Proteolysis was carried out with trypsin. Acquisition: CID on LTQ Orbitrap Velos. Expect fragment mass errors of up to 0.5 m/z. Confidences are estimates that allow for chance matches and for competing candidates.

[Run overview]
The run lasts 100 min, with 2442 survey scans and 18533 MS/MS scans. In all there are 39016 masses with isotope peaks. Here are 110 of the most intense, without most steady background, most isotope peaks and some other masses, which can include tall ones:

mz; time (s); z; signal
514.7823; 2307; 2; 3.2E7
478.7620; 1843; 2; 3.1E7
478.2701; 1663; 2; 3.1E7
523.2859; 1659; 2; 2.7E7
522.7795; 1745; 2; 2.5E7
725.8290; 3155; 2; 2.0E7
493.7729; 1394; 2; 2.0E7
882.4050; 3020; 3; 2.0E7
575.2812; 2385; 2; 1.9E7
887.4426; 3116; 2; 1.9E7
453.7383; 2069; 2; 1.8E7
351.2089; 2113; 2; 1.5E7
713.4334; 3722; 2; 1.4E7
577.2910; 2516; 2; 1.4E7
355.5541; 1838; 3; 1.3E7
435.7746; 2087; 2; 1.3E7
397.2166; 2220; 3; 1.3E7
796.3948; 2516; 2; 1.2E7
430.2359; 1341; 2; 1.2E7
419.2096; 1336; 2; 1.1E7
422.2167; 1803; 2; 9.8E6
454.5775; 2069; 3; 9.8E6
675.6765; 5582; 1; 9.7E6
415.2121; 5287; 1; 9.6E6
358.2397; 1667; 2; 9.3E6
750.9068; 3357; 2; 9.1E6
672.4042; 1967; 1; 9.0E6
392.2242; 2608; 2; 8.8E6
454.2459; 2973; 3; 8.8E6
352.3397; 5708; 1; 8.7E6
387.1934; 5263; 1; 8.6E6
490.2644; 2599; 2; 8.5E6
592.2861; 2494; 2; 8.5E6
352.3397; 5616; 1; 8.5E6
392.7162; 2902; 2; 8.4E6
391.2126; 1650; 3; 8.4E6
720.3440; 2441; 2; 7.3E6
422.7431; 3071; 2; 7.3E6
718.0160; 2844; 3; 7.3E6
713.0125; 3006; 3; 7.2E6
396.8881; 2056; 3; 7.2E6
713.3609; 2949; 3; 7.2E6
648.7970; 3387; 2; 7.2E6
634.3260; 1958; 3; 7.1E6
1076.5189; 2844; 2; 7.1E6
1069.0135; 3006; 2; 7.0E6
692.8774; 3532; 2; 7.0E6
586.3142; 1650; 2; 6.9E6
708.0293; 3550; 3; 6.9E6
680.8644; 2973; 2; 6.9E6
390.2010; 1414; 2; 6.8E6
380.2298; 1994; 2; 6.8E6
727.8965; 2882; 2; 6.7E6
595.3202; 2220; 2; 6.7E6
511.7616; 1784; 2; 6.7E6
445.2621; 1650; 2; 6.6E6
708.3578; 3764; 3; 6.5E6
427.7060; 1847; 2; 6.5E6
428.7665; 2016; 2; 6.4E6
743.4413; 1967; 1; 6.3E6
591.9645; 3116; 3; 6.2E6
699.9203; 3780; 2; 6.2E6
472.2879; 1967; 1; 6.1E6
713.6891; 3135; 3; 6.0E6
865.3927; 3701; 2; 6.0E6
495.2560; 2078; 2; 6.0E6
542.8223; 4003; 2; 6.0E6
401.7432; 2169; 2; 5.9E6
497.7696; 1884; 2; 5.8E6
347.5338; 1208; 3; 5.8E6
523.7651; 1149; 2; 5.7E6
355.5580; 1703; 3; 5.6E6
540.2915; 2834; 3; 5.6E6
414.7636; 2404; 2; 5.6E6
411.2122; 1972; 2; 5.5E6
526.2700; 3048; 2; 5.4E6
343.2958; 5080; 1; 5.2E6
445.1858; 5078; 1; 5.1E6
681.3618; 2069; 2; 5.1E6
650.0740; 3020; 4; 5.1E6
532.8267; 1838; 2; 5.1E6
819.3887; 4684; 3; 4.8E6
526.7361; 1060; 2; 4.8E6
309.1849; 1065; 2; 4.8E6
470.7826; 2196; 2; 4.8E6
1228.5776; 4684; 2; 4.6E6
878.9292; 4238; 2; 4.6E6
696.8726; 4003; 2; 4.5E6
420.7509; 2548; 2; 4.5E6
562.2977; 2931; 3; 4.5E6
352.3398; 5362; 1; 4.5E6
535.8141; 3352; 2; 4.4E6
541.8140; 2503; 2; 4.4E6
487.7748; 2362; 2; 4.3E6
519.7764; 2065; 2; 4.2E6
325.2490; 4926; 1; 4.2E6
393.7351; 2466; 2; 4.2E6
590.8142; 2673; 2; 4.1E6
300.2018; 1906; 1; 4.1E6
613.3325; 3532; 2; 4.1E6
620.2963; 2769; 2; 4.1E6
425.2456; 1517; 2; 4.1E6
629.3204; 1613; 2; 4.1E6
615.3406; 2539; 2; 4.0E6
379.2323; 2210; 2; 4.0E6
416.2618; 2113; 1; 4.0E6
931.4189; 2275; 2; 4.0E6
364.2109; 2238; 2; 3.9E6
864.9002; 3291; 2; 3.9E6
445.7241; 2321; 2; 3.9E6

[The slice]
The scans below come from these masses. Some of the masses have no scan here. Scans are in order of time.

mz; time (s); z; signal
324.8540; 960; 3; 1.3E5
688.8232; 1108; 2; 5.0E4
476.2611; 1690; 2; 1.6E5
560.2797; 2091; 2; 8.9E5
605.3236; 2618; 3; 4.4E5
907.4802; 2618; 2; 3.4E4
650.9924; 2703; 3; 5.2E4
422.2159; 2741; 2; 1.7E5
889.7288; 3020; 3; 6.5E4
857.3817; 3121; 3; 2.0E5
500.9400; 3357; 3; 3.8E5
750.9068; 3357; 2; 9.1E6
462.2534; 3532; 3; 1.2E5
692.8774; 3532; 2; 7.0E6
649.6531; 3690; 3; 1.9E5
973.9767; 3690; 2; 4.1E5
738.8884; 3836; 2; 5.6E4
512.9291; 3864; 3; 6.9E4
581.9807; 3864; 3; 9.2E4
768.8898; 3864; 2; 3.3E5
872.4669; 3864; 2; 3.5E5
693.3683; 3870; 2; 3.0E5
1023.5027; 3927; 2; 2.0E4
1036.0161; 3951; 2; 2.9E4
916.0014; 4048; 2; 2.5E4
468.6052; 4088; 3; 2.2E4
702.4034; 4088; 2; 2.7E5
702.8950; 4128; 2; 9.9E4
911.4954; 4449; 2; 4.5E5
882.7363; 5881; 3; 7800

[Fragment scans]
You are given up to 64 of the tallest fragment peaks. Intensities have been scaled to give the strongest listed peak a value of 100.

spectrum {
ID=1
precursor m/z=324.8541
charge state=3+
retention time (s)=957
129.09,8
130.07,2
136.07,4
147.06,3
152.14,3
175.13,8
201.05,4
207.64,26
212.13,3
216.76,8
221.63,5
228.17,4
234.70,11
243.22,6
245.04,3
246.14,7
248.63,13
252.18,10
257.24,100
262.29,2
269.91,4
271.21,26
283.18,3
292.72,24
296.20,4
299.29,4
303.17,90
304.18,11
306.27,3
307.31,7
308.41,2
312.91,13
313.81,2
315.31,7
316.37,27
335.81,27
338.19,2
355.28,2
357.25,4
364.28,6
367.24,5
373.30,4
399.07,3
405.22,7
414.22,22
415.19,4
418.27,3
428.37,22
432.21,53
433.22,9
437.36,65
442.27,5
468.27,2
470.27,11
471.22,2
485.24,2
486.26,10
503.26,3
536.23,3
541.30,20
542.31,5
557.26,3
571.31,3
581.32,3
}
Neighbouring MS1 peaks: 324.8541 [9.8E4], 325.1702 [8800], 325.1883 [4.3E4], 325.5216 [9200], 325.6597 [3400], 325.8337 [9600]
Best match: VKQ[Deamidated]LAEGAR
Estimated probability: 98%
Labelled peaks: 175.13 y1, 207.64 y4-H2O^2, 246.14 y2, 252.18 y5^2, 271.21 b5^2, 303.17 y3, 335.81 b6^2, 357.25 b3, 414.22 y4-H2O, 428.37 y8-H2O^2, 432.21 y4, 433.22 y4 13C, 437.36 y8^2, 470.27 b4, 471.22 b4 13C, 486.26 y5-NH3, 503.26 y5, 541.30 b5, 542.31 b5 13C

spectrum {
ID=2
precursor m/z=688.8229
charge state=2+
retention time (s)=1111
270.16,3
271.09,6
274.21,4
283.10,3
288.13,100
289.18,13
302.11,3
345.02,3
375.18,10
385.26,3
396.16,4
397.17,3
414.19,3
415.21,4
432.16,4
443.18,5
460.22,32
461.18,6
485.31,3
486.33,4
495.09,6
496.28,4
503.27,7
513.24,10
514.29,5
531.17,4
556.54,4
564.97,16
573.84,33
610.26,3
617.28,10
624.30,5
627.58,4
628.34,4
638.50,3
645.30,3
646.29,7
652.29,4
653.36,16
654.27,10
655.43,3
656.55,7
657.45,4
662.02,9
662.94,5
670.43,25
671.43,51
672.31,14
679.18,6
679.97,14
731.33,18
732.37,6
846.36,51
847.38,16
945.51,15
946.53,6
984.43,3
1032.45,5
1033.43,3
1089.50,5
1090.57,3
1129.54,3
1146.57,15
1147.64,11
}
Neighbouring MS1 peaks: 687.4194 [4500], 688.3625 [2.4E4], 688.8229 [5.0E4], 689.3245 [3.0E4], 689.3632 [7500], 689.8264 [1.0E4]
Best match: TEGGSVDNNQTVR
Estimated probability: 99%
Labelled peaks: 270.16 b3-H2O, 274.21 y2, 288.13 b3, 345.02 b4, 375.18 y3, 414.19 b5-H2O, 432.16 b5, 485.31 y4-H2O, 486.33 y4-NH3, 503.27 y4, 513.24 b6-H2O, 531.17 b6, 564.97 y11-H2O^2, 573.84 y11^2, 617.28 y5, 646.29 b7, 679.97 precursor-H2O^2, 731.33 y6, 846.36 y7, 847.38 y7 13C, 945.51 y8, 946.53 y8 13C, 984.43 b10-H2O, 1032.45 y9, 1033.43 y9 13C, 1089.50 y10, 1090.57 y10 13C, 1129.54 y11-NH3, 1146.57 y11, 1147.64 y11 13C

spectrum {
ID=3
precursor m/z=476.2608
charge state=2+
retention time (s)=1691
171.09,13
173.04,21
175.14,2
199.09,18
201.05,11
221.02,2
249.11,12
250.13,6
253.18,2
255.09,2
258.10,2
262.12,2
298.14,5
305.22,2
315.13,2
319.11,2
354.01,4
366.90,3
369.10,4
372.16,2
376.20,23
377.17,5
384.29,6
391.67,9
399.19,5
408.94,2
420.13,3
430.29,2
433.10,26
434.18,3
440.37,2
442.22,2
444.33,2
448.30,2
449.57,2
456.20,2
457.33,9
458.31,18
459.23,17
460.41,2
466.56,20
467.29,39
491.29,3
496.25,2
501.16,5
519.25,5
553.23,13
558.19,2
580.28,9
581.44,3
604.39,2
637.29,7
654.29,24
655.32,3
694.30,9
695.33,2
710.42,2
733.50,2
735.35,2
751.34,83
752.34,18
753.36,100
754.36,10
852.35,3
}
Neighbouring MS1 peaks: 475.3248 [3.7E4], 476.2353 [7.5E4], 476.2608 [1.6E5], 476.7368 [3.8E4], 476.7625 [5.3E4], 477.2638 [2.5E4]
Best match: VVVTGYADK
Estimated probability: 90%
Labelled peaks: 171.09 a2, 199.09 b2, 249.11 y4^2, 298.14 b3, 399.19 b4, 456.20 b5, 467.29 precursor-H2O^2, 553.23 y5, 637.29 y6-NH3, 654.29 y6, 655.32 y6 13C, 735.35 y7-H2O, 753.36 y7, 754.36 y7 13C, 852.35 y8

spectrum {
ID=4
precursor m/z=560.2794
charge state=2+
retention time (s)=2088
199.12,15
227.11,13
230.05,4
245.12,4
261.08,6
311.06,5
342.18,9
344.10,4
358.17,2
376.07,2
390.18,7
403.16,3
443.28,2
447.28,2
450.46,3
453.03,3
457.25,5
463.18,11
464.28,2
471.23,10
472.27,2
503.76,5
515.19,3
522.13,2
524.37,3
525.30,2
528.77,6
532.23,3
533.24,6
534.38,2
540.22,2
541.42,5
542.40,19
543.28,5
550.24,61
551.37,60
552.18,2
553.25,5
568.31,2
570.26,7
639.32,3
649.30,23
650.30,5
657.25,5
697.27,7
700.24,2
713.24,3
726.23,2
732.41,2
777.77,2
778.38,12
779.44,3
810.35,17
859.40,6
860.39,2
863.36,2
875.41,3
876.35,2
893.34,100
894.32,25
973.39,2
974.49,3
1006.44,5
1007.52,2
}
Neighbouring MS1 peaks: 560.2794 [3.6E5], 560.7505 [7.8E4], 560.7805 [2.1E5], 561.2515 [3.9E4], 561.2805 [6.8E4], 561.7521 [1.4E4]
Best match: LLDEVSSDNK
Estimated probability: 99%
Labelled peaks: 199.12 a2, 227.11 b2, 261.08 y2, 342.18 b3, 358.17 y3-H2O, 376.07 y3, 443.28 a4, 463.18 y4, 464.28 y4 13C, 471.23 b4, 472.27 b4 13C, 503.76 y9^2, 532.23 y5-H2O, 533.24 y5-NH3, 534.38 y5-NH3 13C, 550.24 y5, 570.26 b5, 639.32 b6-H2O, 649.30 y6, 650.30 y6 13C, 657.25 b6, 778.38 y7, 779.44 y7 13C, 859.40 b8, 860.39 b8 13C, 875.41 y8-H2O, 893.34 y8, 894.32 y8 13C, 973.39 b9, 1006.44 y9, 1007.52 y9 13C

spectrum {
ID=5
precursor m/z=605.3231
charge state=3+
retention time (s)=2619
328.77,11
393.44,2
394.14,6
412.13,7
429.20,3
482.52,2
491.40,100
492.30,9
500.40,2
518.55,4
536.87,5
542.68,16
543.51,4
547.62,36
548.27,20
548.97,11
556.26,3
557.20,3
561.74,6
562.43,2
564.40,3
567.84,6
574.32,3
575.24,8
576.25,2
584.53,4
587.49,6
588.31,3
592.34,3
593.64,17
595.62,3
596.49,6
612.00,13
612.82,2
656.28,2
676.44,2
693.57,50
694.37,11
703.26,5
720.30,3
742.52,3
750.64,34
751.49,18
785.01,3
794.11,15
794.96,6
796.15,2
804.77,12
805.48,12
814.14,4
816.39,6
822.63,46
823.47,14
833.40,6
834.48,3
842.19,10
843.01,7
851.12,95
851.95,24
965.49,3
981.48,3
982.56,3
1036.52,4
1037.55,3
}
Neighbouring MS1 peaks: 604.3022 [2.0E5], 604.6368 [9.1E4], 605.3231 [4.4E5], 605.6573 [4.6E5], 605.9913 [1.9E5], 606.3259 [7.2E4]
Best match: IGGSNYQIPVEVRPER
Estimated probability: 99%
Labelled peaks: 328.77 y5^2, 429.20 b5, 491.40 y8^2, 547.62 y9^2, 548.97 y14^3, 557.20 y4, 575.24 b6-NH3, 576.25 b6-NH3 13C, 592.34 b6, 612.00 y10^2, 656.28 y5, 693.57 y11^2, 703.26 b7-NH3, 720.30 b7, 750.64 y12^2, 794.11 y13^2, 822.63 y14^2, 833.40 b8, 834.48 b8 13C, 842.19 y15-H2O^2, 851.12 y15^2, 981.48 y8

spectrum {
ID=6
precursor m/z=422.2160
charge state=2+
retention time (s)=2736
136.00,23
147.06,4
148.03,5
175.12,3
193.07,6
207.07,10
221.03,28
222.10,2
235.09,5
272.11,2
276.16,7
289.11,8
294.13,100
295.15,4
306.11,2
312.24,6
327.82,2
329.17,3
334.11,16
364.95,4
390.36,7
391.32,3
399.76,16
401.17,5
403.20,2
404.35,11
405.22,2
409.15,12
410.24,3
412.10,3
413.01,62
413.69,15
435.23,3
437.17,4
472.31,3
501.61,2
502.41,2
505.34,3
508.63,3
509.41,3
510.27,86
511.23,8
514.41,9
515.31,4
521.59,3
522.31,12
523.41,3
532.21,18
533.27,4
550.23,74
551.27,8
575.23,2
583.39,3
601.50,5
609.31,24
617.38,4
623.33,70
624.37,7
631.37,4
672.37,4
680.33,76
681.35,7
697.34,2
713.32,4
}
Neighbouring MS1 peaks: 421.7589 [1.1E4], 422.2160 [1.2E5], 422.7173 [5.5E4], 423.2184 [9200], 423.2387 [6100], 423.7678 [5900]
Best match: YGITDFK
Estimated probability: 90%
Labelled peaks: 147.06 y1, 193.07 a2, 221.03 b2, 276.16 y2-H2O, 294.13 y2, 306.11 a3, 334.11 b3, 409.15 y3, 410.24 y3 13C, 413.01 precursor-H2O^2, 435.23 b4, 510.27 y4, 511.23 y4 13C, 532.21 b5-H2O, 533.27 b5-H2O 13C, 550.23 b5, 551.27 b5 13C, 623.33 y5, 624.37 y5 13C, 680.33 y6, 681.35 y6 13C, 697.34 b6

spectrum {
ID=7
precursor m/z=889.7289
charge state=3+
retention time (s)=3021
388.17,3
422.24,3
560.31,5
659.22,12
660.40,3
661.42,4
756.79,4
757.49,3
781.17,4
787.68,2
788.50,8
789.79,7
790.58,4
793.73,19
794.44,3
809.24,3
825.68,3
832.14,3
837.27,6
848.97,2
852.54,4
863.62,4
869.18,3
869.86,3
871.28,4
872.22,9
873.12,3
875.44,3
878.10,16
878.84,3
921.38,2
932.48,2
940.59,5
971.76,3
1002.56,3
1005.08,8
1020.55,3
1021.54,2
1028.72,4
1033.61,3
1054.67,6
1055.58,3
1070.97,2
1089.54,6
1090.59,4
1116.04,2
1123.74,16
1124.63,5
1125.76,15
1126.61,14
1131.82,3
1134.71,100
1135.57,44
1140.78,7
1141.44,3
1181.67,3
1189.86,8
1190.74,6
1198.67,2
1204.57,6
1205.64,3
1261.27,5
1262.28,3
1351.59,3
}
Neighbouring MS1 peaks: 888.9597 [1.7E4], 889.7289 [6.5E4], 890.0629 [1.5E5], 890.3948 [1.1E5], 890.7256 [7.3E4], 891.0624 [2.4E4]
Best match: none found

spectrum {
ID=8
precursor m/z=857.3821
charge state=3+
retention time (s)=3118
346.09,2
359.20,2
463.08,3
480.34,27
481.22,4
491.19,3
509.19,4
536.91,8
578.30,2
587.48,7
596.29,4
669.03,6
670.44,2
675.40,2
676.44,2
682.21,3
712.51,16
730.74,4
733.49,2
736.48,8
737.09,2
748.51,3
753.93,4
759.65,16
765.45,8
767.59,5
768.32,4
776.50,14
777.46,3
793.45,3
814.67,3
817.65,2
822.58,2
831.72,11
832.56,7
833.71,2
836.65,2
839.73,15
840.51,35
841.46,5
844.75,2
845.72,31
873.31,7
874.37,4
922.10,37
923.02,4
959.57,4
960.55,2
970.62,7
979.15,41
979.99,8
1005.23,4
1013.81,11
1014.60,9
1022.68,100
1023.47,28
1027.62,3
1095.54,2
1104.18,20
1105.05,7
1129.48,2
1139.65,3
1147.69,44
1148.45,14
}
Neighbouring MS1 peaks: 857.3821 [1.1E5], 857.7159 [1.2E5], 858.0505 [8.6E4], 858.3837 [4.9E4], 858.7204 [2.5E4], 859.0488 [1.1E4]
Best match: EFSYSNYQQSYTLPEDADREK
Estimated probability: 99%
Labelled peaks: 346.09 b3-H2O, 480.34 y8^2, 509.19 b4-H2O, 536.91 y9^2, 587.48 y10^2, 596.29 b5-H2O, 669.03 y11^2, 712.51 y12^2, 733.49 y6, 765.45 y19^3, 776.50 y13^2, 831.72 y14-H2O^2 or y14-NH3^2, 840.51 y14^2, 845.72 b14-H2O^2, 873.31 b7-H2O, 922.10 y15^2, 959.57 y8, 960.55 y8 13C, 979.15 y16^2, 1013.81 y17-H2O^2 or y17-NH3^2, 1022.68 y17^2, 1104.18 y18^2, 1147.69 y19^2

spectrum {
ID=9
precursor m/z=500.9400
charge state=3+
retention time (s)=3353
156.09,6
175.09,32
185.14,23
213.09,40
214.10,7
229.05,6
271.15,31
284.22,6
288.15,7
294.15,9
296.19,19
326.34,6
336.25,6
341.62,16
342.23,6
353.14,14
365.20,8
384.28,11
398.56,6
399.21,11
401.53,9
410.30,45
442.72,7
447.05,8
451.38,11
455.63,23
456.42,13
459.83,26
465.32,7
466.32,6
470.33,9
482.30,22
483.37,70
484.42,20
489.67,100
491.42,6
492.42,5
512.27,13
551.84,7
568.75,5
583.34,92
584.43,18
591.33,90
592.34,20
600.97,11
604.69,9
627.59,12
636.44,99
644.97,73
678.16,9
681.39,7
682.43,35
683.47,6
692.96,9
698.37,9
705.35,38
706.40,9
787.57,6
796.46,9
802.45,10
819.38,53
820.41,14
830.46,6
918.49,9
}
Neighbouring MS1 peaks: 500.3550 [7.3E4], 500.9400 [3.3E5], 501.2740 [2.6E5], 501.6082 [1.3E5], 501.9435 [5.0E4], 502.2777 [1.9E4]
Best match: VLADLAVNNPEAFK
Estimated probability: 99%
Labelled peaks: 185.14 a2, 213.09 b2, 284.22 b3, 294.15 y2, 296.19 y5^2, 341.62 b7^2, 353.14 y6^2, 365.20 y3, 399.21 b4, 410.30 y7^2, 455.63 b9^2, 459.83 y8^2, 512.27 b5, 551.84 y10^2, 568.75 b11^2, 583.34 b6, 584.43 b6 13C, 591.33 y5, 592.34 y5 13C, 644.97 y12^2, 678.16 b13^2, 682.43 b7, 683.47 b7 13C, 705.35 y6, 706.40 y6 13C, 796.46 b8, 819.38 y7, 820.41 y7 13C, 918.49 y8

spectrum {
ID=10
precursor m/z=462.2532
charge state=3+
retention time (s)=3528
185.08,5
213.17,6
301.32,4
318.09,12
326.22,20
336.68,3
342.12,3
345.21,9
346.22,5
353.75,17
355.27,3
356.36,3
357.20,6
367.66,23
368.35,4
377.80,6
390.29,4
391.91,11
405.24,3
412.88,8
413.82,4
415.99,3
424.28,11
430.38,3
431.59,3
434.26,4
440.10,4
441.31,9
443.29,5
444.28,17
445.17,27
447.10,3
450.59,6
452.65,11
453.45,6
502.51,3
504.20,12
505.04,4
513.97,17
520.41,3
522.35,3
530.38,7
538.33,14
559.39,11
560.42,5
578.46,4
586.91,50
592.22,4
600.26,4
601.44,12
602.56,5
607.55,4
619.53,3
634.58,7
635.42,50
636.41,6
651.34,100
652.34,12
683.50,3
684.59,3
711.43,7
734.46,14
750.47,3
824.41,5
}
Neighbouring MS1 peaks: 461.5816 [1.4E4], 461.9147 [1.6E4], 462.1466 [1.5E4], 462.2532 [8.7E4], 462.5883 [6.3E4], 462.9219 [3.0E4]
Best match: VILPDPVFNDQK
Estimated probability: 99%
Labelled peaks: 213.17 b2, 318.09 b6^2, 326.22 b3, 367.66 b7^2, 390.29 y3, 424.28 y7^2, 441.31 b8^2, 504.20 y4, 505.04 y4 13C, 530.38 y9^2, 538.33 b5, 586.91 y10^2, 635.42 b6, 636.41 b6 13C, 651.34 y5, 652.34 y5 13C, 734.46 b7, 750.47 y6

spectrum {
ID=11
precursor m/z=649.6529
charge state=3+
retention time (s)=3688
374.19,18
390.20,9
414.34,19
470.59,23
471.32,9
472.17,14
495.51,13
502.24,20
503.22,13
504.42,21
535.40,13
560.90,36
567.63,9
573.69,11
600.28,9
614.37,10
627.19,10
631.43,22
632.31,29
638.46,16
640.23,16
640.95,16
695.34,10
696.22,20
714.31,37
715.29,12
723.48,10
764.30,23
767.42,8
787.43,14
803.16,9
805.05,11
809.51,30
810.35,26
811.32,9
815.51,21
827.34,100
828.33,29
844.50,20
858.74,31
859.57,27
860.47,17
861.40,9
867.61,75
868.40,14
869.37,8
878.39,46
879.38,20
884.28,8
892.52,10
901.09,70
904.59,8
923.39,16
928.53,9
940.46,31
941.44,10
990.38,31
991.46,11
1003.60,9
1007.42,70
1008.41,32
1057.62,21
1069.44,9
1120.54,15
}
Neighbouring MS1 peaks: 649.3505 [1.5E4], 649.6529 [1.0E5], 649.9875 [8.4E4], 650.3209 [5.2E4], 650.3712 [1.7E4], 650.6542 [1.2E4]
Best match: NVEEQNLIENDFQNLK
Estimated probability: 99%
Labelled peaks: 374.19 y3, 470.59 b8^2, 472.17 b4, 502.24 y4, 504.42 y8^2, 535.40 b9^2, 560.90 y9^2, 600.28 b5, 632.31 y5-NH3, 696.22 b6-H2O, 714.31 b6 or b12-H2O^2, 723.48 b12^2, 764.30 y6, 787.43 b13^2, 827.34 b7, 828.33 b7 13C, 844.50 b14^2, 867.61 y14^2, 878.39 y7, 879.38 y7 13C, 901.09 b15^2, 940.46 b8, 941.44 b8 13C, 1007.42 y8, 1008.41 y8 13C, 1069.44 b9, 1120.54 y9

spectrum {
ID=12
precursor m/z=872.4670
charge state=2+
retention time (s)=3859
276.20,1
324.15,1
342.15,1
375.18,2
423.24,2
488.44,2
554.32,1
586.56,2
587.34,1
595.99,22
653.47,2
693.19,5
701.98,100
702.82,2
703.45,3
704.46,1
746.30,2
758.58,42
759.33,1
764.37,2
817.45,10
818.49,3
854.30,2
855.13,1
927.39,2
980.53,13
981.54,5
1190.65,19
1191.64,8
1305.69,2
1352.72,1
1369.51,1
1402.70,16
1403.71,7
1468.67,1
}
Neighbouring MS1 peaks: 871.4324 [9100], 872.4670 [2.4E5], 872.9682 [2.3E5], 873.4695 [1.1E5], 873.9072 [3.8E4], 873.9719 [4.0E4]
Best match: EVLPDPLYNSQLVTR
Estimated probability: 99%
Labelled peaks: 276.20 y2, 324.15 b3-H2O, 342.15 b3, 375.18 y3, 554.32 b5, 595.99 y10^2, 701.98 y12^2, 703.45 y6, 704.46 y6 13C, 758.58 y13^2, 764.37 b7, 817.45 y7, 818.49 y7 13C, 980.53 y8, 981.54 y8 13C, 1190.65 y10, 1191.64 y10 13C, 1402.70 y12, 1403.71 y12 13C

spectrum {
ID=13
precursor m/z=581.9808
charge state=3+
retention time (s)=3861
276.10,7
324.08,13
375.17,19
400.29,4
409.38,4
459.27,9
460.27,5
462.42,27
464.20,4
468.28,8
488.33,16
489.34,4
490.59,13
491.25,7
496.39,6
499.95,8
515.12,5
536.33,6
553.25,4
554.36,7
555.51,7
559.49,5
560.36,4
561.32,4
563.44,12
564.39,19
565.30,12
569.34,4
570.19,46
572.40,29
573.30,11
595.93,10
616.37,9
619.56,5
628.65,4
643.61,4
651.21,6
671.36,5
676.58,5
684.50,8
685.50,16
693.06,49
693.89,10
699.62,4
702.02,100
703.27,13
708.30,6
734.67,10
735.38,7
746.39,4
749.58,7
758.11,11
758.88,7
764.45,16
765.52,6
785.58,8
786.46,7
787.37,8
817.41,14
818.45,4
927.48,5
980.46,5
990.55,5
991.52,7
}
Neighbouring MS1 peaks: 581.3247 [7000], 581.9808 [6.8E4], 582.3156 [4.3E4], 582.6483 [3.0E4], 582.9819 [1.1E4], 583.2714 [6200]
Same neutral mass as scan 12, at another charge and at about the same time. Recurring here: that scan's b7, y2, y3, y6, y7, y8, y10^2 and y12^2.
Best match: EVLPDPLYNSQLVTR
Estimated probability: 99%
Labelled peaks: 276.10 y2, 324.08 b3-H2O, 375.17 y3, 409.38 y7^2, 464.20 b8^2, 488.33 y4, 489.34 y4 13C, 536.33 b5-H2O, 554.36 b5, 595.93 y10^2, 616.37 y5, 685.50 b12^2, 693.06 y12-H2O^2, 702.02 y12^2, 703.27 y6, 734.67 b13^2, 746.39 b7-H2O, 764.45 b7, 765.52 b7 13C, 817.41 y7, 818.45 y7 13C, 927.48 b8, 980.46 y8

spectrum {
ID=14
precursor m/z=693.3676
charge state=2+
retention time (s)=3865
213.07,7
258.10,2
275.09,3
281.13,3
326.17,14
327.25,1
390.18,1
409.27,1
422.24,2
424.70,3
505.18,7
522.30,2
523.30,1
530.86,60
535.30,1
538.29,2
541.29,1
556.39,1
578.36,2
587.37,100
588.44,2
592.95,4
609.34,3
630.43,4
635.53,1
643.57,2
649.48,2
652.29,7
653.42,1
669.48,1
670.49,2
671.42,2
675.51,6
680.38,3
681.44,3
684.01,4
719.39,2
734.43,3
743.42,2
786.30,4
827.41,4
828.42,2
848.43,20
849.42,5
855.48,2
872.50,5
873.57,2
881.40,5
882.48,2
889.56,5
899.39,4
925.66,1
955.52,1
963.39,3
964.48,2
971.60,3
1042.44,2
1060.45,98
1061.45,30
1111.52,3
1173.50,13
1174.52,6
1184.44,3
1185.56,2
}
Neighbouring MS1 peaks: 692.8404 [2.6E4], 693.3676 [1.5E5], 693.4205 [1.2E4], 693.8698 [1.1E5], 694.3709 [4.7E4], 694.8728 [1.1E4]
Relative to scan 10, the neutral mass is about 0.98 Da heavier. Shared peaks include that scan's b2, b3, b7, y3, y7^2, y9^2 and y10^2.
Best match: VILPDPVFN[Deamidated]DQK
Estimated probability: 98%
Labelled peaks: 213.07 b2, 275.09 y2, 326.17 b3, 390.18 y3, 424.70 y7^2, 505.18 y4, 530.86 y9^2, 587.37 y10^2, 652.29 y5, 653.42 y5 13C, 734.43 b7, 848.43 y7, 849.42 y7 13C, 881.40 b8, 882.48 b8 13C, 963.39 y8, 964.48 y8 13C, 1042.44 y9-H2O, 1060.45 y9, 1061.45 y9 13C, 1111.52 b10, 1173.50 y10, 1174.52 y10 13C

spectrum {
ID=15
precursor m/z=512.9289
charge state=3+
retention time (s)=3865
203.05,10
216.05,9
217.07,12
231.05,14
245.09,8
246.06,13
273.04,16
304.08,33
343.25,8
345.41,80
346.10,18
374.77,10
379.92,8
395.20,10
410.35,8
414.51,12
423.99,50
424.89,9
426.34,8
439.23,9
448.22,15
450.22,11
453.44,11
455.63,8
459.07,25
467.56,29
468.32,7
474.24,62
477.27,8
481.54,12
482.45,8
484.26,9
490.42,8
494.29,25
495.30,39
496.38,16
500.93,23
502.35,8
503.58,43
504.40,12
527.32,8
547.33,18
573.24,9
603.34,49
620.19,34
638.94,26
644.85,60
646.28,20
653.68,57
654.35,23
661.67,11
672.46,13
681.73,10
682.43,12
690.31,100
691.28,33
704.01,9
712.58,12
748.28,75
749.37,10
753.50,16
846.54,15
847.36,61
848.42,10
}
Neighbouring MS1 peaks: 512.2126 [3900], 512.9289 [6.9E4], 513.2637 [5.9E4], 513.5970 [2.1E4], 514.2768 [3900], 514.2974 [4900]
Best match: VMFEIAGVSEEVAR
Estimated probability: 99%
Labelled peaks: 203.05 a2, 231.05 b2, 246.06 y2, 374.77 b7^2, 395.20 y7^2, 423.99 y8^2 or b8^2, 474.24 y4, 603.34 y5, 620.19 b5, 646.28 b12^2, 653.68 y12^2, 681.73 b13^2, 690.31 y6, 748.28 b7, 749.37 b7 13C, 847.36 b8, 848.42 b8 13C

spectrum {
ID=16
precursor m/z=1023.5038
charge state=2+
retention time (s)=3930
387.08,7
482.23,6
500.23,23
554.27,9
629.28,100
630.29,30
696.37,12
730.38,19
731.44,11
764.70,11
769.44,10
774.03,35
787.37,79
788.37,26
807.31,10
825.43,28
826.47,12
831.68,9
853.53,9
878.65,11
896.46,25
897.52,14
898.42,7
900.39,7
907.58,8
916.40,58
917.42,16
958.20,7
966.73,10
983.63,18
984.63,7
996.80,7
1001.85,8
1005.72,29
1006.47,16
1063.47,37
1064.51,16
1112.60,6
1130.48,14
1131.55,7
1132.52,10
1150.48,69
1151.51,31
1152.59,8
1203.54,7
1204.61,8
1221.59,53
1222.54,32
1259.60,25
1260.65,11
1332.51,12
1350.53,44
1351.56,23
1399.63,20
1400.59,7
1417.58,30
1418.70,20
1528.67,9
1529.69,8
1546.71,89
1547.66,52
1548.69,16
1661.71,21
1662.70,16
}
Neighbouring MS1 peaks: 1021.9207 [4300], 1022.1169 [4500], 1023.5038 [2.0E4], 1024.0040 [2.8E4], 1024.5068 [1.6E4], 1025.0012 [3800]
Best match: ITGLDPVEASFEGTPEEVR
Estimated probability: 99%
Labelled peaks: 482.23 b5-H2O, 500.23 b5, 629.28 y5, 630.29 y5 13C, 696.37 b7, 730.38 y6, 731.44 y6 13C, 769.44 y7-H2O, 774.03 y14^2, 787.37 y7, 788.37 y7 13C, 807.31 b8-H2O, 825.43 b8, 826.47 b8 13C, 831.68 y15^2, 896.46 b9, 897.52 b9 13C, 907.58 y17-H2O^2, 916.40 y8, 917.42 y8 13C, 1063.47 y9, 1064.51 y9 13C, 1112.60 b11-H2O, 1130.48 b11, 1131.55 b11 13C, 1132.52 y10-H2O, 1150.48 y10, 1151.51 y10 13C, 1203.54 y11-H2O, 1204.61 y11-NH3, 1221.59 y11, 1222.54 y11 13C, 1259.60 b12, 1260.65 b12 13C, 1332.51 y12-H2O, 1350.53 y12, 1351.56 y12 13C, 1399.63 b14-H2O, 1400.59 b14-H2O 13C, 1417.58 b14, 1418.70 b14 13C, 1528.67 y14-H2O, 1546.71 y14, 1547.66 y14 13C, 1661.71 y15, 1662.70 y15 13C

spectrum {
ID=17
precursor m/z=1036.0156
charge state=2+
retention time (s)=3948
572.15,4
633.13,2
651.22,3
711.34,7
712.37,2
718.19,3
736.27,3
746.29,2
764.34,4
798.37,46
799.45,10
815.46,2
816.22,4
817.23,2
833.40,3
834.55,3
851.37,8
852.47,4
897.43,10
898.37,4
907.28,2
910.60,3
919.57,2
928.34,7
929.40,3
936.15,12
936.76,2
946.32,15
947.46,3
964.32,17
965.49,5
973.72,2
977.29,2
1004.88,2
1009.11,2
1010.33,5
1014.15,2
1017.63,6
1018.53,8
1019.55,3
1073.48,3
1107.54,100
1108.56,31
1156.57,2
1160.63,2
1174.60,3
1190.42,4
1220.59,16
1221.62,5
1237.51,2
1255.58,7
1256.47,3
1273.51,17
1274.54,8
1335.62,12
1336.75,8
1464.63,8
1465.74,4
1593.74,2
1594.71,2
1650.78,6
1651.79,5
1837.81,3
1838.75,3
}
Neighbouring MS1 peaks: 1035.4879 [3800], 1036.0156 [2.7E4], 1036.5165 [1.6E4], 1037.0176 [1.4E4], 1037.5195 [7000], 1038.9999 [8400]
Best match: SLGYGEEDLPLVSYQSVSK
Estimated probability: 99%
Labelled peaks: 711.34 y6, 712.37 y6 13C, 718.19 b7-H2O, 736.27 b7, 798.37 y7, 799.45 y7 13C, 833.40 b8-H2O, 851.37 b8, 852.47 b8 13C, 897.43 y8, 898.37 y8 13C, 936.15 y17^2, 946.32 b9-H2O, 947.46 b9-H2O 13C, 964.32 b9, 965.49 b9 13C, 1107.54 y10, 1108.56 y10 13C, 1156.57 b11-H2O, 1174.60 b11, 1220.59 y11, 1221.62 y11 13C, 1255.58 b12-H2O, 1256.47 b12-H2O 13C, 1273.51 b12, 1274.54 b12 13C, 1335.62 y12, 1336.75 y12 13C, 1464.63 y13, 1465.74 y13 13C, 1593.74 y14, 1594.71 y14 13C, 1650.78 y15, 1837.81 b17, 1838.75 b17 13C

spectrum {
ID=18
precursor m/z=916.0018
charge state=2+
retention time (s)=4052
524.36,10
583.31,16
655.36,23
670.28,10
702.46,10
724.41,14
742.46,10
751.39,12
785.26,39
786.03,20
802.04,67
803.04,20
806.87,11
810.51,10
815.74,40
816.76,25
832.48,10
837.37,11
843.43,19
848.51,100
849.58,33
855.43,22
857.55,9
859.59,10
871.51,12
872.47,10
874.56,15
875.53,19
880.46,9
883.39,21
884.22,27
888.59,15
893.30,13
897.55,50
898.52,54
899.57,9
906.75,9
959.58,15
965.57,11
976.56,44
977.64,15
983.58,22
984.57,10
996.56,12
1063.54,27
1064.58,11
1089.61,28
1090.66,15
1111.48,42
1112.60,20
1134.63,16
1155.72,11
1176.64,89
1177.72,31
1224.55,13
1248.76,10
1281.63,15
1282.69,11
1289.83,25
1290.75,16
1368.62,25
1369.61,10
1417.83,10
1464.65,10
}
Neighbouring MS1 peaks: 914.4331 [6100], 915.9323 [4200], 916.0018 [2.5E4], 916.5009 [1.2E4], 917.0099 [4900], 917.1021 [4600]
Best match: GQDLGAISLQPTLGIGYK
Estimated probability: 90%
Labelled peaks: 524.36 b6-H2O, 655.36 b7, 724.41 b8-H2O, 742.46 b8, 751.39 y7, 837.37 b9-H2O, 848.51 y8, 849.58 y8 13C, 855.43 b9, 959.58 y9-NH3, 965.57 b10-H2O, 976.56 y9, 977.64 y9 13C, 983.58 b10, 984.57 b10 13C, 1063.54 b11-NH3, 1064.58 b11-NH3 13C, 1089.61 y10, 1090.66 y10 13C, 1176.64 y11, 1177.72 y11 13C, 1289.83 y12, 1290.75 y12 13C, 1417.83 y14

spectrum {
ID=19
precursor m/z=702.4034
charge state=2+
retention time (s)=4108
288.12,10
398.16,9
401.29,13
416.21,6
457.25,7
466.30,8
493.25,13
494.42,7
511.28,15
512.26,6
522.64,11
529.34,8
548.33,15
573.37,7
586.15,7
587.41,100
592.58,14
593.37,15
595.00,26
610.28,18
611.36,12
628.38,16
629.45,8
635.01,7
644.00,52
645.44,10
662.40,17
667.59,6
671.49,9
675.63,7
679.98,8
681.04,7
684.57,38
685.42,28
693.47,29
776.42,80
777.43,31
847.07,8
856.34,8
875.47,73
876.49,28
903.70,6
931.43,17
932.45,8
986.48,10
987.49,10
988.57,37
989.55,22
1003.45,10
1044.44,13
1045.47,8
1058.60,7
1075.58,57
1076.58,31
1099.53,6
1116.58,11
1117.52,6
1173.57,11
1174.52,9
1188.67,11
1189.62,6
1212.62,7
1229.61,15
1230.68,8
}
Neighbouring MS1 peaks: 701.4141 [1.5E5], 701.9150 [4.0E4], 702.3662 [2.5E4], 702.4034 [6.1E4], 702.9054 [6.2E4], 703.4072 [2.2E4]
Best match: NTLSLVNNFIIR
Estimated probability: 99%
Labelled peaks: 288.12 y2, 398.16 b4-H2O, 401.29 y3, 416.21 b4, 511.28 b5-H2O, 529.34 b5, 548.33 y4, 595.00 y10^2, 610.28 b6-H2O, 628.38 b6, 629.45 b6 13C, 645.44 y11^2 or y5-NH3, 662.40 y5, 693.47 precursor-H2O^2, 776.42 y6, 777.43 y6 13C, 856.34 b8, 875.47 y7, 876.49 y7 13C, 986.48 b9-NH3, 988.57 y8, 989.55 y8 13C, 1003.45 b9, 1058.60 y9-NH3, 1075.58 y9, 1076.58 y9 13C, 1099.53 b10-NH3, 1116.58 b10, 1117.52 b10 13C, 1188.67 y10, 1189.62 y10 13C, 1212.62 b11-NH3, 1229.61 b11, 1230.68 b11 13C

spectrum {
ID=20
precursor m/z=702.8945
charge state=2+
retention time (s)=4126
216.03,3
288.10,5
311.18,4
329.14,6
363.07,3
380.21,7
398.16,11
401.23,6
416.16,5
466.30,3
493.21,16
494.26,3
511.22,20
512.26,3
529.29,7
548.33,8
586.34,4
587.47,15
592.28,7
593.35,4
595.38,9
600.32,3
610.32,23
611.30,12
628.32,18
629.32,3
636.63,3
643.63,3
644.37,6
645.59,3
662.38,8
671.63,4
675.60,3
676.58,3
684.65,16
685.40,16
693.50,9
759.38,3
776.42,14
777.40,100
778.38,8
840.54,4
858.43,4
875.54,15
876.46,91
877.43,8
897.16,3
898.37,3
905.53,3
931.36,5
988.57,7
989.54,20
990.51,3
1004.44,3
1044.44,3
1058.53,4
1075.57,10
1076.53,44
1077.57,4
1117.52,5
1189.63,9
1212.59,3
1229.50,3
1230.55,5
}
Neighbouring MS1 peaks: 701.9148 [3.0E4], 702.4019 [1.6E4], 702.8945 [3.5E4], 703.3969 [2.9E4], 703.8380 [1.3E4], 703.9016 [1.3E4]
Relative to scan 19, the neutral mass is about 0.98 Da heavier. Shared peaks include that scan's b4, b5, b6, y2, y3, y4, y5 and y10^2.
Best match: NTLSLVN[Deamidated]NFIIR
Estimated probability: 95%
Labelled peaks: 216.03 b2, 288.10 y2, 311.18 b3-H2O, 329.14 b3, 398.16 b4-H2O, 401.23 y3, 416.16 b4, 511.22 b5-H2O, 529.29 b5, 548.33 y4, 595.38 y10^2, 600.32 a6, 610.32 b6-H2O, 628.32 b6, 629.32 b6 13C, 644.37 y5-H2O, 662.38 y5, 759.38 y6-H2O, 777.40 y6, 778.38 y6 13C, 858.43 y7-H2O, 876.46 y7, 877.43 y7 13C, 989.54 y8, 990.51 y8 13C, 1004.44 b9, 1058.53 y9-H2O, 1076.53 y9, 1077.57 y9 13C, 1117.52 b10, 1189.63 y10, 1212.59 b11-H2O, 1230.55 b11

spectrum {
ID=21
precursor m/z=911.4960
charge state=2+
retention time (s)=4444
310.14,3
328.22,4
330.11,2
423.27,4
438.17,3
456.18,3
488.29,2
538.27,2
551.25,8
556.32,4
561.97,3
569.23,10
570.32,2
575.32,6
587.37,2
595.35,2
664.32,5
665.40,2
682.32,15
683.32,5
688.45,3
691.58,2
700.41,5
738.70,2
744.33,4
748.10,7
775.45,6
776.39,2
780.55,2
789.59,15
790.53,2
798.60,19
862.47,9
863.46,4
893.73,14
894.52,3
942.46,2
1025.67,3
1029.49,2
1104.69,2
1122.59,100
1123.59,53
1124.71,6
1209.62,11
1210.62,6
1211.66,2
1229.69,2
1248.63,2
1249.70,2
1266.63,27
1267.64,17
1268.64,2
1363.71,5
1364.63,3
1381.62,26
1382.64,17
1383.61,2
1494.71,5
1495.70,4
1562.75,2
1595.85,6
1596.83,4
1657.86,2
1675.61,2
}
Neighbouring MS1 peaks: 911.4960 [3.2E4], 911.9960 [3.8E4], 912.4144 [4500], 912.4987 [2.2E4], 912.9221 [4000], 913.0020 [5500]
Best match: LITIDGSPYSSLSEVLK
Estimated probability: 99%
Labelled peaks: 310.14 b3-H2O, 328.22 b3, 423.27 b4-H2O, 488.29 y4, 538.27 b5-H2O, 556.32 b5, 561.97 y10^2, 575.32 y5, 595.35 b6-H2O, 682.32 b7-H2O, 688.45 y6, 700.41 b7, 748.10 y14^2, 775.45 y7, 776.39 y7 13C, 789.59 y15-H2O^2, 798.60 y15^2, 862.47 y8, 863.46 y8 13C, 942.46 b9-H2O, 1025.67 y9, 1029.49 b10-H2O, 1122.59 y10, 1123.59 y10 13C, 1209.62 y11, 1210.62 y11 13C, 1229.69 b12-H2O, 1248.63 y12-H2O, 1266.63 y12, 1267.64 y12 13C, 1363.71 y13-H2O, 1381.62 y13, 1382.64 y13 13C, 1494.71 y14, 1495.70 y14 13C, 1562.75 b15, 1595.85 y15, 1596.83 y15 13C, 1657.86 b16-H2O

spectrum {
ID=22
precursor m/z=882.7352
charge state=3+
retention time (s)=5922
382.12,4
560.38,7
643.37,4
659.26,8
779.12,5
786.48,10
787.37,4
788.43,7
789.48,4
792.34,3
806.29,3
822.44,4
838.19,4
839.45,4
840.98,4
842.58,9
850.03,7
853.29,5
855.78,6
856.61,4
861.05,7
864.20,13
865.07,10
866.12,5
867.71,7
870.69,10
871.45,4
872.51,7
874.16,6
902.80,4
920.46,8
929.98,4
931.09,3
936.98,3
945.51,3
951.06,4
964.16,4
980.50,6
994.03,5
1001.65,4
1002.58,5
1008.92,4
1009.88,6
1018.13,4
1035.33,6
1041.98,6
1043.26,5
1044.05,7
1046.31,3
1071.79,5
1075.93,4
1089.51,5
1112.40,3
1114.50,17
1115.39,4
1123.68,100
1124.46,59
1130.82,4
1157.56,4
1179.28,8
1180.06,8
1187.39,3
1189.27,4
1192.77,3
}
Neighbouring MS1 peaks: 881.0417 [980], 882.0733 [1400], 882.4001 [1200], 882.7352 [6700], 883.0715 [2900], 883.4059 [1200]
Best match: GTLQPDNTHSDEFDSDVEVGDLQK
Estimated probability: 60%
Could also be: GTLQPDNTHSNEFDSDVEVGDLQK at M+1 15%
Labelled peaks (first sequence): 560.38 y5, 659.26 y6, 786.48 y21-H2O^3, 788.43 y7, 789.48 y7 13C, 864.20 y23^3, 1002.58 y9, 1018.13 y18^2, 1089.51 y10, 1123.68 y20^2

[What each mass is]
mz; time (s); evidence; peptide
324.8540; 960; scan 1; VKQ[Deamidated]LAEGAR
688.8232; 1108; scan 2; TEGGSVDNNQTVR
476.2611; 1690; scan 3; VVVTGYADK
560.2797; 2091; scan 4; LLDEVSSDNK
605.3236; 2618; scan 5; IGGSNYQIPVEVRPER
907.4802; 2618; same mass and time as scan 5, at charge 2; IGGSNYQIPVEVRPER
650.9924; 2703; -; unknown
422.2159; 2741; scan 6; YGITDFK
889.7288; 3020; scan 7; unknown
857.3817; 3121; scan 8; EFSYSNYQQSYTLPEDADREK
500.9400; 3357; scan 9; VLADLAVNNPEAFK
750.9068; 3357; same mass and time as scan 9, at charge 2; VLADLAVNNPEAFK
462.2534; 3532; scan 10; VILPDPVFNDQK
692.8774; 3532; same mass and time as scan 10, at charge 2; VILPDPVFNDQK
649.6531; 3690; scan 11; NVEEQNLIENDFQNLK
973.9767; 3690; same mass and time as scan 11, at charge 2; NVEEQNLIENDFQNLK
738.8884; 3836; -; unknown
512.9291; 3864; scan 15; VMFEIAGVSEEVAR
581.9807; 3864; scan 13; EVLPDPLYNSQLVTR
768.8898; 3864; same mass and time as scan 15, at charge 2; VMFEIAGVSEEVAR
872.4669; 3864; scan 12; EVLPDPLYNSQLVTR
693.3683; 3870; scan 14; VILPDPVFN[Deamidated]DQK
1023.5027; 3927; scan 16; ITGLDPVEASFEGTPEEVR
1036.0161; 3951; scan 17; SLGYGEEDLPLVSYQSVSK
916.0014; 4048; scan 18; GQDLGAISLQPTLGIGYK
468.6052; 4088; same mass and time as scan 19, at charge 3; NTLSLVNNFIIR
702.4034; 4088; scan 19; NTLSLVNNFIIR
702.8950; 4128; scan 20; NTLSLVN[Deamidated]NFIIR
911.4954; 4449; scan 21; LITIDGSPYSSLSEVLK
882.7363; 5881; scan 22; GTLQPDNTHSDEFDSDVEVGDLQK (uncertain)